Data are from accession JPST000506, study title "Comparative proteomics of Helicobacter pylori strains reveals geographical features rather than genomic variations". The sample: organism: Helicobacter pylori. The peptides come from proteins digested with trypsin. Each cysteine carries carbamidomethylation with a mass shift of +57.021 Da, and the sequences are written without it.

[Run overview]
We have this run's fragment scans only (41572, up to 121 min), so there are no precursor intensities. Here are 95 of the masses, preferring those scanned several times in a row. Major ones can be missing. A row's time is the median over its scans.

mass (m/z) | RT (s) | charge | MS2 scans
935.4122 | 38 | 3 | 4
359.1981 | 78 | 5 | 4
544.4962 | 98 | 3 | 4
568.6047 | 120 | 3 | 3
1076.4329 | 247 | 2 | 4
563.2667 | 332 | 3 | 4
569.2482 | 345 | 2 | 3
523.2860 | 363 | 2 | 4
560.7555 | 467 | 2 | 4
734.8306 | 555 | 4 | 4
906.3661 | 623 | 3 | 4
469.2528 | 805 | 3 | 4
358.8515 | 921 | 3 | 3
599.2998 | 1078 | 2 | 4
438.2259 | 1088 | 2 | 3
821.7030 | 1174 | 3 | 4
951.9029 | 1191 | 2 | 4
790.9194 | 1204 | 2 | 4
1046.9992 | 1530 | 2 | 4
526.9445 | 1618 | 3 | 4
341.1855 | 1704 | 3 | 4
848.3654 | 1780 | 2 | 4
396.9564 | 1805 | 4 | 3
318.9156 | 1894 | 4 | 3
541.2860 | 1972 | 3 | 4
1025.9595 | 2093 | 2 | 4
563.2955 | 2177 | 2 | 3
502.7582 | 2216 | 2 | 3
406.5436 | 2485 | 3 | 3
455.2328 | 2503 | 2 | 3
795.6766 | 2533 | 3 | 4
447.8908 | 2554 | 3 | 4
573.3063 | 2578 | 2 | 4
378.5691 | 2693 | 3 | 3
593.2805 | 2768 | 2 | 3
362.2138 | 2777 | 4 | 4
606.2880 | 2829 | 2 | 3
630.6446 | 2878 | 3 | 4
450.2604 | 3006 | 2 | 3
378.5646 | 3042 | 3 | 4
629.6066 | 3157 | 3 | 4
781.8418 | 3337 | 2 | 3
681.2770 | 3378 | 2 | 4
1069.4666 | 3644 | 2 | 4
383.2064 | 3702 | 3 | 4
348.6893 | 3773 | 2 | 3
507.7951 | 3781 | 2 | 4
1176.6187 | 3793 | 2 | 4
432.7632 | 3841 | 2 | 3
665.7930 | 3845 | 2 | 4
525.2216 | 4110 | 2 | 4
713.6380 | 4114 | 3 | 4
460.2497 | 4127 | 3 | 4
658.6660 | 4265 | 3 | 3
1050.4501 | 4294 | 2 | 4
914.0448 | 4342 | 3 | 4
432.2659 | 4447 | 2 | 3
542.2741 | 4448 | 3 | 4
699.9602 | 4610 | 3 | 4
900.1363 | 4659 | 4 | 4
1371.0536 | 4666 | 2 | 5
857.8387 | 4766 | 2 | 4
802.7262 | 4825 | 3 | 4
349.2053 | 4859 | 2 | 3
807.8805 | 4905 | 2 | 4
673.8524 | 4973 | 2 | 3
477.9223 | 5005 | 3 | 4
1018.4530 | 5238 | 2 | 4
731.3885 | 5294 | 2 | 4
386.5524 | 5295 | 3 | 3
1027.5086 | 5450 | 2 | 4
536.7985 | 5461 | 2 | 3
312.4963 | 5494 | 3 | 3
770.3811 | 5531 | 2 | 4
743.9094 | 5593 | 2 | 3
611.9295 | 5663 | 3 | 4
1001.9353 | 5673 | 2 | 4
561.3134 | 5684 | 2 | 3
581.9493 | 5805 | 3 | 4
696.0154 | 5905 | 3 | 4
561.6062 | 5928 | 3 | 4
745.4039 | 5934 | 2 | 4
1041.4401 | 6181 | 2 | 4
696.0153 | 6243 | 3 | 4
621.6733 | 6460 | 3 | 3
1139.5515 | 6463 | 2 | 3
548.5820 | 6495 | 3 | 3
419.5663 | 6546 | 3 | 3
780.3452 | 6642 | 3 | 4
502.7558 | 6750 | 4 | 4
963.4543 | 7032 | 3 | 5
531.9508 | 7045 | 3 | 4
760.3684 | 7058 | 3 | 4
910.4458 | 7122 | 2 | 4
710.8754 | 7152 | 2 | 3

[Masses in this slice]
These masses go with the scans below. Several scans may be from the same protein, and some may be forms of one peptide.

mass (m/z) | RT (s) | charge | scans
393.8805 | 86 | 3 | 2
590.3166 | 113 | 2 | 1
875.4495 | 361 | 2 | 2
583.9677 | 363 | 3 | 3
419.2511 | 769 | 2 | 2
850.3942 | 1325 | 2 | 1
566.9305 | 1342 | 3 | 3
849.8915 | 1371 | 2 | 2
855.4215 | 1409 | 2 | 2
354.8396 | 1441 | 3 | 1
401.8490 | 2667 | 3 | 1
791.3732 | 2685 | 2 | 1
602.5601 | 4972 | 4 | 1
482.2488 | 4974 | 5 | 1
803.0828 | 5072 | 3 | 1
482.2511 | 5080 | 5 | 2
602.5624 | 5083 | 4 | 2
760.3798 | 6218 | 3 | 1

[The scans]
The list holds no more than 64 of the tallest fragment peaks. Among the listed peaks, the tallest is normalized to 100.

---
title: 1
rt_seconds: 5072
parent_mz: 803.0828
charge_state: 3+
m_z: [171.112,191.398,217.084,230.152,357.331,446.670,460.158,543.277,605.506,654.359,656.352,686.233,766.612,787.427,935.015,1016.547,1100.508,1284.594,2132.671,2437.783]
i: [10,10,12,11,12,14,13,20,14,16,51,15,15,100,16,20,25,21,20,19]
Fragment matches:
787.427,y7+
1016.547,y9+
654.359,y11++
543.277,b5+
656.352,b6+
1100.508,b10+
First choice: KADEVIVDDDKYTKPSDEVLK - 90%

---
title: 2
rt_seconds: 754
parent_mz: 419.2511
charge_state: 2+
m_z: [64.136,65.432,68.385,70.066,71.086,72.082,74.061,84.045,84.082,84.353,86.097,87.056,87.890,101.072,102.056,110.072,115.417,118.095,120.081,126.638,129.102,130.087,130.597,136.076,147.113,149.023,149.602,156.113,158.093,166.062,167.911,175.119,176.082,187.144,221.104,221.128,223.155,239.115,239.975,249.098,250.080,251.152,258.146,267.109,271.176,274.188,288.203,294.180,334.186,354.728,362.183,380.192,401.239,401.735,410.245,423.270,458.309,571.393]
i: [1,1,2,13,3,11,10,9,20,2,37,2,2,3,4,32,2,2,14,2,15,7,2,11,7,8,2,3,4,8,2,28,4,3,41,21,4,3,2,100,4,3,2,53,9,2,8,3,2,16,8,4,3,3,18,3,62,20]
Fragment matches:
175.119,y1+
288.203,y2+
458.309,y4+
571.393,y5+
354.728,y6++
267.109,b2+
380.192,b3+
158.093,y1-NH3+
271.176,y2-NH3+
249.098,b2-H2O+
362.183,b3-H2O+
102.056,a1+
239.115,a2+
410.245,precursor-H2O++
223.155,internal HL-CO
251.152,internal HL
84.045,imm(E-H2O)
86.097,imm(L/I)
110.072,imm(H)
First choice: EHLGIIR - 98%

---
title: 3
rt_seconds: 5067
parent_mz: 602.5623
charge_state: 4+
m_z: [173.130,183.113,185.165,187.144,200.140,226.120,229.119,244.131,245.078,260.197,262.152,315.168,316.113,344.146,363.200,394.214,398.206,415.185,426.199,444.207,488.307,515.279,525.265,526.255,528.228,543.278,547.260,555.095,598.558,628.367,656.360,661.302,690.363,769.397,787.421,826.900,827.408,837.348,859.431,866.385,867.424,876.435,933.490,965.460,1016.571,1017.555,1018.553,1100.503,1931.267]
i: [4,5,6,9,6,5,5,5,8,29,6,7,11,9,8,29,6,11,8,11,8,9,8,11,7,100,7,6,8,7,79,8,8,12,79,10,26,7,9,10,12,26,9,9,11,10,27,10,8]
Same neutral mass as scan 1, at another charge and at about the same time. Recurring here: scan 1's b5+, b6+, b10+, y7+ and y9+.
Fragment matches:
260.197,y2+
488.307,y4+
690.363,y6+
787.421,y7+
394.214,y7++
1016.571,y9+
769.397,y13++
826.900,y14++
876.435,y15++
200.140,b2+
315.168,b3+
444.207,b4+
543.278,b5+
656.360,b6+
1100.503,b10+
859.431,b15++
867.424,y15-H2O++
183.113,b2-NH3+
426.199,b4-H2O+
525.265,b5-H2O+
526.255,b5-NH3+
515.279,a5+
628.367,a6+
229.119,internal EV
244.131,internal DK
245.078,internal DE
316.113,internal ADE
344.146,internal DEV
415.185,internal ADEV
528.228,internal PSDEV
First choice: KADEVIVDDDKYTKPSDEVLK - 99%

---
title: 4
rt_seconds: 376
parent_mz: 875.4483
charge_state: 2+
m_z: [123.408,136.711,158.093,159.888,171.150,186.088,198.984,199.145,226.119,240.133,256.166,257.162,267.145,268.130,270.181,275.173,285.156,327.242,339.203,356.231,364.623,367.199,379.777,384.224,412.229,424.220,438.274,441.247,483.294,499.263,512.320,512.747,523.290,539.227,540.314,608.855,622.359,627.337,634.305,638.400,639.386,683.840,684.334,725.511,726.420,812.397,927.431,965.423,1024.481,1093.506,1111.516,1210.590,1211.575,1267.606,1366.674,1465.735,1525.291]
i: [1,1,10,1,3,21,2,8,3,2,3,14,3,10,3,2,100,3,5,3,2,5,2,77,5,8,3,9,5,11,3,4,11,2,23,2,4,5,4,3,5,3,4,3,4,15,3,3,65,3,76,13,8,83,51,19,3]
Fragment matches:
275.173,y2+
412.229,y3+
499.263,y4+
812.397,y7+
927.431,y8+
1024.481,y9+
512.747,y9++
1111.516,y10+
1210.590,y11+
1267.606,y12+
634.305,y12++
1366.674,y13+
683.840,y13++
1465.735,y14+
186.088,b2+
285.156,b3+
384.224,b4+
483.294,b5+
540.314,b6+
639.386,b7+
726.420,b8+
1093.506,y10-H2O+
267.145,b3-H2O+
268.130,b3-NH3+
367.199,b4-NH3+
523.290,b6-NH3+
622.359,b7-NH3+
158.093,a2+
257.162,a3+
356.231,a4+
512.320,a6+
171.150,internal VV-CO
199.145,internal VV
256.166,internal VVG
270.181,internal AVV
First choice: NAVVVGVSPDNAQSHQK - 99%

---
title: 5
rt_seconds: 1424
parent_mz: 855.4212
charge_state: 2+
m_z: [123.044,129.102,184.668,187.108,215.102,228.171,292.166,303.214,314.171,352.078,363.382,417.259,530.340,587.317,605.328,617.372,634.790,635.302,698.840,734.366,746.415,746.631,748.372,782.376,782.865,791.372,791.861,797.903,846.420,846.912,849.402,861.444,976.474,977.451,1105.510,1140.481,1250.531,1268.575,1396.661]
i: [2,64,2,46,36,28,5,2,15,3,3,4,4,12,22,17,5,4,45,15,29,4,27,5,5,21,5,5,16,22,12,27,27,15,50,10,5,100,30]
Fragment matches:
303.214,y2+
417.259,y3+
530.340,y4+
617.372,y5+
746.415,y6+
861.444,y7+
976.474,y8+
1105.510,y9+
1268.575,y10+
634.790,y10++
1396.661,y11+
698.840,y11++
748.372,y12++
797.903,y13++
215.102,b2+
314.171,b3+
605.328,b5+
734.366,b6+
849.402,b7+
782.376,b13++
129.102,y1-H2O+
587.317,b5-H2O+
187.108,a2+
846.420,precursor-H2O++
846.912,precursor-NH3++
228.171,internal VK
292.166,internal KY
First choice: DVVKYEDDESLNRK - 99%

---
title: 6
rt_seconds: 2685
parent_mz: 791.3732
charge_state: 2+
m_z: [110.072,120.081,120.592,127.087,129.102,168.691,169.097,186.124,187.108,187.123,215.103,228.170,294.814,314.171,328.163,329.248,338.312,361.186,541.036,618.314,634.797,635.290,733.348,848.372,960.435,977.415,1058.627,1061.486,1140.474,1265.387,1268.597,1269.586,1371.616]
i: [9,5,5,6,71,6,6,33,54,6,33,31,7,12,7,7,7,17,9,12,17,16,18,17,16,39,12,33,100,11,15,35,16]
Relative to scan 5, the neutral mass is about 128.10 Da lighter. The peaks in common include scan 5's b2+ and b3+. Shifted by that mass: scan 5's y6+ to 618.314 (y5+ here), y7+ to 733.348 (y6+ here), y8+ to 848.372 (y7+ here), y9+ to 977.415 (y8+ here), y10+ to 1140.474 (y9+ here).
Fragment matches:
618.314,y5+
733.348,y6+
848.372,y7+
977.415,y8+
1140.474,y9+
634.797,y10++
215.103,b2+
314.171,b3+
187.108,a2+
228.170,internal VK
First choice: DVVKYEDDESLNR - 99%

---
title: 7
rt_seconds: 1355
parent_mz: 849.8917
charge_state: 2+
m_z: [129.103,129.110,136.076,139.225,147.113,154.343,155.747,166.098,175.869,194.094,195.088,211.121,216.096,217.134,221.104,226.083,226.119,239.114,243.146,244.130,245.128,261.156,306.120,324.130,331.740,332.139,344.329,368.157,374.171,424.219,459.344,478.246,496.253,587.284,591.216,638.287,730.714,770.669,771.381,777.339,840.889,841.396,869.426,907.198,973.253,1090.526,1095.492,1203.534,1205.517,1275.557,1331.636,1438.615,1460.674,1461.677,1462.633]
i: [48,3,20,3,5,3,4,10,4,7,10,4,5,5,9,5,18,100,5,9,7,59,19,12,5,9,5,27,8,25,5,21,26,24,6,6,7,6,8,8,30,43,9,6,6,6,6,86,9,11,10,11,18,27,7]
Fragment matches:
147.113,y1+
261.156,y2+
424.219,y3+
587.284,y4+
1203.534,y9+
1331.636,y10+
1460.674,y11+
239.114,b2+
368.157,b3+
496.253,b4+
1275.557,b10+
638.287,b10++
129.103,y1-H2O+
243.146,y2-H2O+
244.130,y2-NH3+
221.104,b2-H2O+
478.246,b4-H2O+
211.121,a2+
840.889,precursor-H2O++
217.134,internal PF-CO
245.128,internal PF
374.171,internal PFE
136.076,imm(Y)
841.396,precursor-H2O++ isotope
1461.677,y11+ isotope
First choice: HTEKPFENEYYNK - 99%

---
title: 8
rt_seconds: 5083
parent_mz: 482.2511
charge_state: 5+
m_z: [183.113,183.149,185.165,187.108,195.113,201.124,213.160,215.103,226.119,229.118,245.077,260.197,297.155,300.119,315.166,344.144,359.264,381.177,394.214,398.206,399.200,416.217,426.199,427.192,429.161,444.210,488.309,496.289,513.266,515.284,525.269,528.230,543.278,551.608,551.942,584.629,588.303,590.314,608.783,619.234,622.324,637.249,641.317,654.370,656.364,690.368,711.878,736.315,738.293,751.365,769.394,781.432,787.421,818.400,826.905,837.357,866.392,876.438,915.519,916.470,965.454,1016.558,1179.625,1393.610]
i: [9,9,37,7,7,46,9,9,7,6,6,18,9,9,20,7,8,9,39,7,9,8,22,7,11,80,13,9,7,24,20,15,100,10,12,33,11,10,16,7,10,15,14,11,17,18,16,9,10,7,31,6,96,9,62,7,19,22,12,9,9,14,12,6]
The same neutral mass as scan 3, at another charge and at about the same time. Shared peaks include scan 3's y4+, y6+, y7+, y7++, y9+, y13++, y14++ and y15++.
Fragment matches:
260.197,y2+
359.264,y3+
488.309,y4+
690.368,y6+
787.421,y7+
394.214,y7++
915.519,y8+
1016.558,y9+
1179.625,y10+
590.314,y10++
654.370,y11++
711.878,y12++
769.394,y13++
513.266,y13+++
826.905,y14++
551.608,y14+++
876.438,y15++
584.629,y15+++
622.324,y16+++
315.166,b3+
444.210,b4+
543.278,b5+
656.364,b6+
183.113,b2-NH3+
297.155,b3-H2O+
426.199,b4-H2O+
525.269,b5-H2O+
416.217,a4+
515.284,a5+
185.165,internal VI-CO
187.108,internal VD-CO
201.124,internal EV-CO
213.160,internal VI
215.103,internal VD
229.118,internal EV
245.077,internal DE
300.119,internal PSD
344.144,internal DEV
429.161,internal PSDE
528.230,internal PSDEV
641.317,internal PSDEVL
551.942,y14+++ isotope
First choice: KADEVIVDDDKYTKPSDEVLK - 99%

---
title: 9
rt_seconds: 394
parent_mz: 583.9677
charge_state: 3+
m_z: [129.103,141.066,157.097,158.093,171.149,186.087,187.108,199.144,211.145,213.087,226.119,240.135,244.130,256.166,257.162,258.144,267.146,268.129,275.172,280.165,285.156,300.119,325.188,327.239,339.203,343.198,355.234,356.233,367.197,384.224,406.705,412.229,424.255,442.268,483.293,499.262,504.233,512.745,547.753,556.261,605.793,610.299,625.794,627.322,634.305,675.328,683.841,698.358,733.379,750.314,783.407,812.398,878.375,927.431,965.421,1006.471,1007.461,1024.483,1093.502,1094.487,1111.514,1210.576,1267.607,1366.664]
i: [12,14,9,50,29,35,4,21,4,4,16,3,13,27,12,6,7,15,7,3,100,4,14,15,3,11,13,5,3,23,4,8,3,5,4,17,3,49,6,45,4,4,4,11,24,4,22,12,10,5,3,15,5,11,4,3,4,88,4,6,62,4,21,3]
The same neutral mass as scan 4, at another charge and at about the same time. The peaks in common include that scan's y9+, y9++, y10+, y11+, y12+, y12++, y13+ and y13++.
Fragment matches:
275.172,y2+
412.229,y3+
499.262,y4+
627.322,y5+
698.358,y6+
812.398,y7+
406.705,y7++
927.431,y8+
1024.483,y9+
512.745,y9++
1111.514,y10+
556.261,y10++
1210.576,y11+
605.793,y11++
1267.607,y12+
634.305,y12++
1366.664,y13+
683.841,y13++
733.379,y14++
186.087,b2+
285.156,b3+
384.224,b4+
483.293,b5+
129.103,y1-H2O+
258.144,y2-NH3+
610.299,y5-NH3+
1006.471,y9-H2O+
1007.461,y9-NH3+
504.233,y9-NH3++
1093.502,y10-H2O+
1094.487,y10-NH3+
547.753,y10-NH3++
625.794,y12-NH3++
675.328,y13-NH3++
267.146,b3-H2O+
268.129,b3-NH3+
367.197,b4-NH3+
158.093,a2+
257.162,a3+
157.097,internal VG
171.149,internal VV-CO
187.108,internal VS
199.144,internal VV
213.087,internal PD
226.119,internal GVS-H2O
244.130,internal GVS
256.166,internal VVG
300.119,internal SPD
343.198,internal VGVS
355.234,internal VVVG
First choice: NAVVVGVSPDNAQSHQK - 99%

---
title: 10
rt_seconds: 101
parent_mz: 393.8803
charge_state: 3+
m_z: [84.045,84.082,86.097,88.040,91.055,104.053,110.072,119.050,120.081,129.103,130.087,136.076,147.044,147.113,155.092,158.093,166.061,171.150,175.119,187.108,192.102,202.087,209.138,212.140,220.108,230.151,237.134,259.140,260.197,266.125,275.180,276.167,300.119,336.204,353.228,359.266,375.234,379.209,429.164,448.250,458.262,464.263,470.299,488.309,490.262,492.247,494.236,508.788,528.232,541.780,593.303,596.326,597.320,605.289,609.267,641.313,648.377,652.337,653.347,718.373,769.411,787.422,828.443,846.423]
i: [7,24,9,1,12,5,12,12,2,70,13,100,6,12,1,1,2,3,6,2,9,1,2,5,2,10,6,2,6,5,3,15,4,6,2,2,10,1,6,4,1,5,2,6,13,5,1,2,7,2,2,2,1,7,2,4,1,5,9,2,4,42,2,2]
Relative to scan 8, this peptide measures about 1227.60 Da lighter. The peaks in common include scan 8's y2+, y3+, y4+ and y7+.
Fragment matches:
147.113,y1+
260.197,y2+
359.266,y3+
488.309,y4+
787.422,y7+
458.262,y8++
508.788,y9++
490.262,b4+
129.103,y1-H2O+
130.087,y1-NH3+
470.299,y4-H2O+
769.411,y7-H2O+
212.140,internal TK-H2O
230.151,internal TK
300.119,internal PSD
429.164,internal PSDE
528.232,internal PSDEV
641.313,internal PSDEVL
84.045,imm(E-H2O)
84.082,imm(K-NH3)
86.097,imm(L/I)
88.040,imm(D)
136.076,imm(Y)
First choice: YTKPSDEVLK - 99%

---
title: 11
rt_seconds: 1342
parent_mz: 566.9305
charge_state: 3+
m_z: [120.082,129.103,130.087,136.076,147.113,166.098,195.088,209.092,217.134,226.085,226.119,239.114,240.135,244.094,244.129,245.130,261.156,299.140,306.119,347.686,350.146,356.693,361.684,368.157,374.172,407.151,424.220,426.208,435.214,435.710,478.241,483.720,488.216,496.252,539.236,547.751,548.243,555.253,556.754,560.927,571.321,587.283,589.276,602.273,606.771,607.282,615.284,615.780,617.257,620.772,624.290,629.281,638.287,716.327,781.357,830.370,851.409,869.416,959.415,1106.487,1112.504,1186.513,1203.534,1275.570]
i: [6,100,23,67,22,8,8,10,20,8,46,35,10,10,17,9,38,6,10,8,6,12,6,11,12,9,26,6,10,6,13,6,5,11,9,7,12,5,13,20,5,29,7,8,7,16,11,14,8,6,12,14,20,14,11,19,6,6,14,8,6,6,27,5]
The same neutral mass as scan 7, at another charge and at about the same time. Recurring here: scan 7's b4+, b10+, b10++, y1+, y2+, y3+, y4+ and y9+.
Fragment matches:
147.113,y1+
261.156,y2+
424.220,y3+
587.283,y4+
716.327,y5+
830.370,y6+
959.415,y7+
1106.487,y8+
1203.534,y9+
602.273,y9++
781.357,y12++
239.114,b2+
368.157,b3+
496.252,b4+
869.416,b7+
435.214,b7++
1112.504,b9+
556.754,b9++
1275.570,b10+
638.287,b10++
129.103,y1-H2O+
130.087,y1-NH3+
244.129,y2-NH3+
1186.513,y9-NH3+
350.146,b3-H2O+
478.241,b4-H2O+
361.684,b6-H2O++
851.409,b7-H2O+
426.208,b7-H2O++
483.720,b8-NH3++
547.751,b9-H2O++
548.243,b9-NH3++
629.281,b10-H2O++
560.927,precursor-H2O+++
217.134,internal PF-CO
226.085,internal EN-H2O
244.094,internal EN
245.130,internal PF
374.172,internal PFE
488.216,internal PFEN
617.257,internal PFENE
120.082,imm(F)
136.076,imm(Y)
First choice: HTEKPFENEYYNK - 99%

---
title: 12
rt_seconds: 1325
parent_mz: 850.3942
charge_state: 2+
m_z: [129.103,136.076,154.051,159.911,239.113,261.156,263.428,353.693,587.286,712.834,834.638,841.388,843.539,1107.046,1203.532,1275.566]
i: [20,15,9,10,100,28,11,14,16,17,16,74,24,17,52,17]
Fragment matches:
261.156,y2+
587.286,y4+
1203.532,y9+
239.113,b2+
1275.566,b10+
129.103,y1-H2O+
136.076,imm(Y)
First choice: HTEKPFENEYYNK as its M+1 isotope - 90%

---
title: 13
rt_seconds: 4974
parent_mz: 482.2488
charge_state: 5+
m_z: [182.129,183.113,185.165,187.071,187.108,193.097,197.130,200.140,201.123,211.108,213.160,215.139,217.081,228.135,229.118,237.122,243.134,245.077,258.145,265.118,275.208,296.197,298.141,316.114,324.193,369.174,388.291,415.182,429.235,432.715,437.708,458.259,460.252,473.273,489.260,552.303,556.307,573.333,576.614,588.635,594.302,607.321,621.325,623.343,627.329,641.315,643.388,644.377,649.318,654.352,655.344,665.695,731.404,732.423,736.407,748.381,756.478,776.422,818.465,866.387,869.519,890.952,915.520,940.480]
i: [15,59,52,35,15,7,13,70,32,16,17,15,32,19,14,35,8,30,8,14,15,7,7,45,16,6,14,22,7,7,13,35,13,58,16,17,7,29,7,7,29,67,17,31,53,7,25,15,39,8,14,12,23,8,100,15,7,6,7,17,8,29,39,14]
Fragment matches:
275.208,y2+
388.291,y3+
818.465,y7+
915.520,y8+
458.259,y8++
890.952,y15++
594.302,y15+++
940.480,y16++
187.071,b2+
316.114,b3+
415.182,b4+
627.329,b6+
641.315,internal PSDEVL
First choice: ADEVIVDDDKYTKPSDEVLKK - 99%

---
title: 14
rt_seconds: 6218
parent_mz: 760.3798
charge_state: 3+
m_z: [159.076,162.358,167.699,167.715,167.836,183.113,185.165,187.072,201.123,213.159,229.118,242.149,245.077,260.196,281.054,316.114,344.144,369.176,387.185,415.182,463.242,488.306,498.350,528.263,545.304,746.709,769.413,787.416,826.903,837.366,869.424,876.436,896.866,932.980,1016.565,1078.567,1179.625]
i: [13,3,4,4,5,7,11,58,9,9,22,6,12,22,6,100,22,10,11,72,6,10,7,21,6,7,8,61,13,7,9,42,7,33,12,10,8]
Compared with scan 13, the neutral mass is about 128.09 Da lighter. The peaks in common include that scan's b2+, b3+ and b4+. Moved by the same mass, divided by the ion's charge: scan 13's y3+ to 260.196 (y2+ here), y8+ to 787.416 (y7+ here), y15++ to 826.903 (y14++ here), y16++ to 876.436 (y15++ here).
Fragment matches:
260.196,y2+
488.306,y4+
787.416,y7+
1016.565,y9+
1179.625,y10+
826.903,y14++
876.436,y15++
932.980,y16++
187.072,b2+
316.114,b3+
415.182,b4+
528.263,b5+
769.413,y7-H2O+
159.076,a2+
387.185,a4+
185.165,internal VI-CO
201.123,internal EV-CO
213.159,internal VI
229.118,internal EV
245.077,internal DE
344.144,internal DEV
First choice: ADEVIVDDDKYTKPSDEVLK - 99%

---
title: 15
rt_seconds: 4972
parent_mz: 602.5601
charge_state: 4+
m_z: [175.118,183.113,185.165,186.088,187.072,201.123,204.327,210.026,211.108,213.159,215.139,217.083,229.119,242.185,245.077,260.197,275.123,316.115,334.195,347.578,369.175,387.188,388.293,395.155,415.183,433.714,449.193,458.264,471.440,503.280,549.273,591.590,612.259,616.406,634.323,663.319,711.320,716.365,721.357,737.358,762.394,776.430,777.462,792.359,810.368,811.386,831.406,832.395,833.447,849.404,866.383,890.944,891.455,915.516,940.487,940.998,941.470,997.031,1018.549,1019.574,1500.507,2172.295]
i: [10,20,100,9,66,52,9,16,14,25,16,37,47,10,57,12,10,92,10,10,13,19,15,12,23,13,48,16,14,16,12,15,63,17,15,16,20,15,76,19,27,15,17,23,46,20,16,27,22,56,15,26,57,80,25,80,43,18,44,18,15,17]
The same neutral mass as scan 13, at another charge and at about the same time. The peaks in common include that scan's b2+, b3+, b4+, y3+, y8+, y8++ and y16++.
Fragment matches:
388.293,y3+
616.406,y5+
915.516,y8+
458.264,y8++
833.447,y14++
940.487,y16++
997.031,y17++
187.072,b2+
316.115,b3+
415.183,b4+
387.188,a4+
First choice: ADEVIVDDDKYTKPSDEVLKK - 90%

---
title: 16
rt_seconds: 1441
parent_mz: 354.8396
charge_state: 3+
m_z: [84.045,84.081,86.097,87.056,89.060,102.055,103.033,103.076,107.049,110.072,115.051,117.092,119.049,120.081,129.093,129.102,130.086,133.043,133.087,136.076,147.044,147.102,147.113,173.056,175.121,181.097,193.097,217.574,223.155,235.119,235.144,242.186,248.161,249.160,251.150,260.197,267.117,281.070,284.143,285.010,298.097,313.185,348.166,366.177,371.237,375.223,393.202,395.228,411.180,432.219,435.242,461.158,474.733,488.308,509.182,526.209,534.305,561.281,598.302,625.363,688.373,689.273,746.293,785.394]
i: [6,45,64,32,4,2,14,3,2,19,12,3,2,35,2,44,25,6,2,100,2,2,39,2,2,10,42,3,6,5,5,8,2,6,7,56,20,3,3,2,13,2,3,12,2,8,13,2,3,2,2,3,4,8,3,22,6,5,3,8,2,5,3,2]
Fragment matches:
147.113,y1+
260.197,y2+
375.223,y3+
488.308,y4+
625.363,y5+
313.185,y5++
785.394,y6+
393.202,y6++
474.733,y7++
115.051,b2+
129.102,y1-H2O+
130.086,y1-NH3+
242.186,y2-H2O+
87.056,a2+
223.155,internal HI-CO
251.150,internal HI
298.097,internal CH
366.177,internal HID
411.180,internal CHI
461.158,internal YCH
526.209,internal CHID
84.081,imm(K-NH3)
86.097,imm(L/I)
110.072,imm(H)
133.043,imm(C(cam))
136.076,imm(Y)
First choice: GGYCHIDLK - 99%

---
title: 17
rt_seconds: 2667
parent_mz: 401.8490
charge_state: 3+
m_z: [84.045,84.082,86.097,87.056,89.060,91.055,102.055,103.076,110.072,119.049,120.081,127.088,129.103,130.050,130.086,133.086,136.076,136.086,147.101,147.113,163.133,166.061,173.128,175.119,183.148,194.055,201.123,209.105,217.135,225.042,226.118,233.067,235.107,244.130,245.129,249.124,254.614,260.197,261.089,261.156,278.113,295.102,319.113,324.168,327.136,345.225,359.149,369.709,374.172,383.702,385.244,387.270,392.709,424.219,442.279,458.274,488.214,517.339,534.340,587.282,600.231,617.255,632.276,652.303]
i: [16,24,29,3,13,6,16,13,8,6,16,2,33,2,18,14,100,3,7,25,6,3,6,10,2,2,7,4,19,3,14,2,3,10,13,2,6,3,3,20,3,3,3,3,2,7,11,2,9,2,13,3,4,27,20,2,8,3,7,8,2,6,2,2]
Against scan 7, the neutral mass is about 495.24 Da lighter. Recurring here: scan 7's y1+, y2+, y3+ and y4+.
Fragment matches:
147.113,y1+
261.156,y2+
424.219,y3+
587.282,y4+
245.129,b2+
374.172,b3+
488.214,b4+
617.255,b5+
129.103,y1-H2O+
130.086,y1-NH3+
244.130,y2-NH3+
600.231,b5-NH3+
217.135,a2+
278.113,internal YN
327.136,internal YY
84.045,imm(E-H2O)
84.082,imm(K-NH3)
87.056,imm(N)
102.055,imm(E)
120.081,imm(F)
136.076,imm(Y)
First choice: PFENEYYNK - 99%

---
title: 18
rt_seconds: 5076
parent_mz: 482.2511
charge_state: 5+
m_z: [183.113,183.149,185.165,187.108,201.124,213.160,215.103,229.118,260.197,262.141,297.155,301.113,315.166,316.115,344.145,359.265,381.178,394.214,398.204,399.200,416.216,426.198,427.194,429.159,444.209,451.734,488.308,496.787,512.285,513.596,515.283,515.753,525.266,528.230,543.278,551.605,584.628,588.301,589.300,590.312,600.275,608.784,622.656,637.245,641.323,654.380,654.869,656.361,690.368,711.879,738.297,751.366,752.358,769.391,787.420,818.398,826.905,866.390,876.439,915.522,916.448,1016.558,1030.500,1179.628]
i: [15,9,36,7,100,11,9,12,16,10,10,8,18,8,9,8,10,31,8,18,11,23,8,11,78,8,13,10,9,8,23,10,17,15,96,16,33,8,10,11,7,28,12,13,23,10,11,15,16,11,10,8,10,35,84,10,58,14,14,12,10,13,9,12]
The same precursor as scan 8 and at about the same time. Shared peaks include that scan's y10+, y10++, y12++, y13++, y14++, y14+++, y15++ and y15+++.
Fragment matches:
260.197,y2+
359.265,y3+
488.308,y4+
690.368,y6+
787.420,y7+
394.214,y7++
915.522,y8+
1016.558,y9+
1179.628,y10+
590.312,y10++
711.879,y12++
769.391,y13++
826.905,y14++
551.605,y14+++
876.439,y15++
584.628,y15+++
315.166,b3+
444.209,b4+
543.278,b5+
656.361,b6+
818.398,y14-NH3++
183.113,b2-NH3+
297.155,b3-H2O+
426.198,b4-H2O+
525.266,b5-H2O+
416.216,a4+
515.283,a5+
185.165,internal VI-CO
187.108,internal VD-CO
201.124,internal EV-CO
213.160,internal VI
215.103,internal VD
229.118,internal EV
316.115,internal ADE
344.145,internal DEV
429.159,internal PSDE
528.230,internal PSDEV
First choice: KADEVIVDDDKYTKPSDEVLK - 99%

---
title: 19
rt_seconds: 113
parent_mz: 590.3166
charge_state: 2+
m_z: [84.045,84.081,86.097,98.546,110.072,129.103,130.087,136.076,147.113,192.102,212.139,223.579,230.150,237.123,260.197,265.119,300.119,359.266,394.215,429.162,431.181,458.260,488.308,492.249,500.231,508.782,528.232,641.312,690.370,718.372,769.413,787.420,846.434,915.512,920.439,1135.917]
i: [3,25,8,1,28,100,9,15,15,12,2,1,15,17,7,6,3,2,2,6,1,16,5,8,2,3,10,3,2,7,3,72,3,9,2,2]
Same neutral mass as scan 10, in a different charge state and at about the same time. The peaks in common include that scan's y1+, y2+, y3+, y4+, y7+, y8++ and y9++.
Fragment matches:
147.113,y1+
260.197,y2+
359.266,y3+
488.308,y4+
690.370,y6+
787.420,y7+
394.215,y7++
915.512,y8+
458.260,y8++
508.782,y9++
265.119,b2+
920.439,b8+
129.103,y1-H2O+
130.087,y1-NH3+
769.413,y7-H2O+
237.123,a2+
212.139,internal TK-H2O
230.150,internal TK
300.119,internal PSD
429.162,internal PSDE
431.181,internal SDEV
528.232,internal PSDEV
641.312,internal PSDEVL
84.045,imm(E-H2O)
84.081,imm(K-NH3)
86.097,imm(L/I)
136.076,imm(Y)
First choice: YTKPSDEVLK - 99%

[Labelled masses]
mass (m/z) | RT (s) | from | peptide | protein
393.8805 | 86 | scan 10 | YTKPSDEVLK | msrAB
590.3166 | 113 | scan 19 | YTKPSDEVLK | msrAB
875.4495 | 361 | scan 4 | NAVVVGVSPDNAQSHQK | Putative peroxiredoxin bcp (A0A083YDS9)
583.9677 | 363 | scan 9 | NAVVVGVSPDNAQSHQK | Putative peroxiredoxin bcp (A0A083YDS9)
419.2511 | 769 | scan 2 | EHLGIIR | Putative peroxiredoxin bcp (A0A083YDS9)
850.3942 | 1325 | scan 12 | HTEKPFENEYYNK as its M+1 isotope | msrAB
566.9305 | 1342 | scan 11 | HTEKPFENEYYNK | msrAB
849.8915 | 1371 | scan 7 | HTEKPFENEYYNK | msrAB
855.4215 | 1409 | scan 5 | DVVKYEDDESLNRK | msrAB
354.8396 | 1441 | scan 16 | GGYCHIDLK | msrAB
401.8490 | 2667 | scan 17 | PFENEYYNK | msrAB
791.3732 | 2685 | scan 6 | DVVKYEDDESLNR | msrAB
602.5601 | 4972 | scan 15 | ADEVIVDDDKYTKPSDEVLKK | msrAB
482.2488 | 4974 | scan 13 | ADEVIVDDDKYTKPSDEVLKK | msrAB
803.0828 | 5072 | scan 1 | KADEVIVDDDKYTKPSDEVLK | msrAB
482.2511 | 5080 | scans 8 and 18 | KADEVIVDDDKYTKPSDEVLK | msrAB
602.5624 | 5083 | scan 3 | KADEVIVDDDKYTKPSDEVLK | msrAB
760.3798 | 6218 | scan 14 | ADEVIVDDDKYTKPSDEVLK | msrAB

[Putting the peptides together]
- Scans 1, 3, 5, 6, 7, 8, 10, 11, 12, 13, 14, 15, 16, 17, 18 and 19: 9 peptides of Peptide methionine sulfoxide reductase MsrA/MsrB (msrAB, Q9ZMK8). These scans cover residues 181-211, 225-237 and 275-288 of its 359 residues.
- Scans 2, 4 and 9: 2 peptides of Putative peroxiredoxin bcp (BB468_06215, A0A083YDS9). These scans cover residues 64-80 and 115-121 of its 152 residues.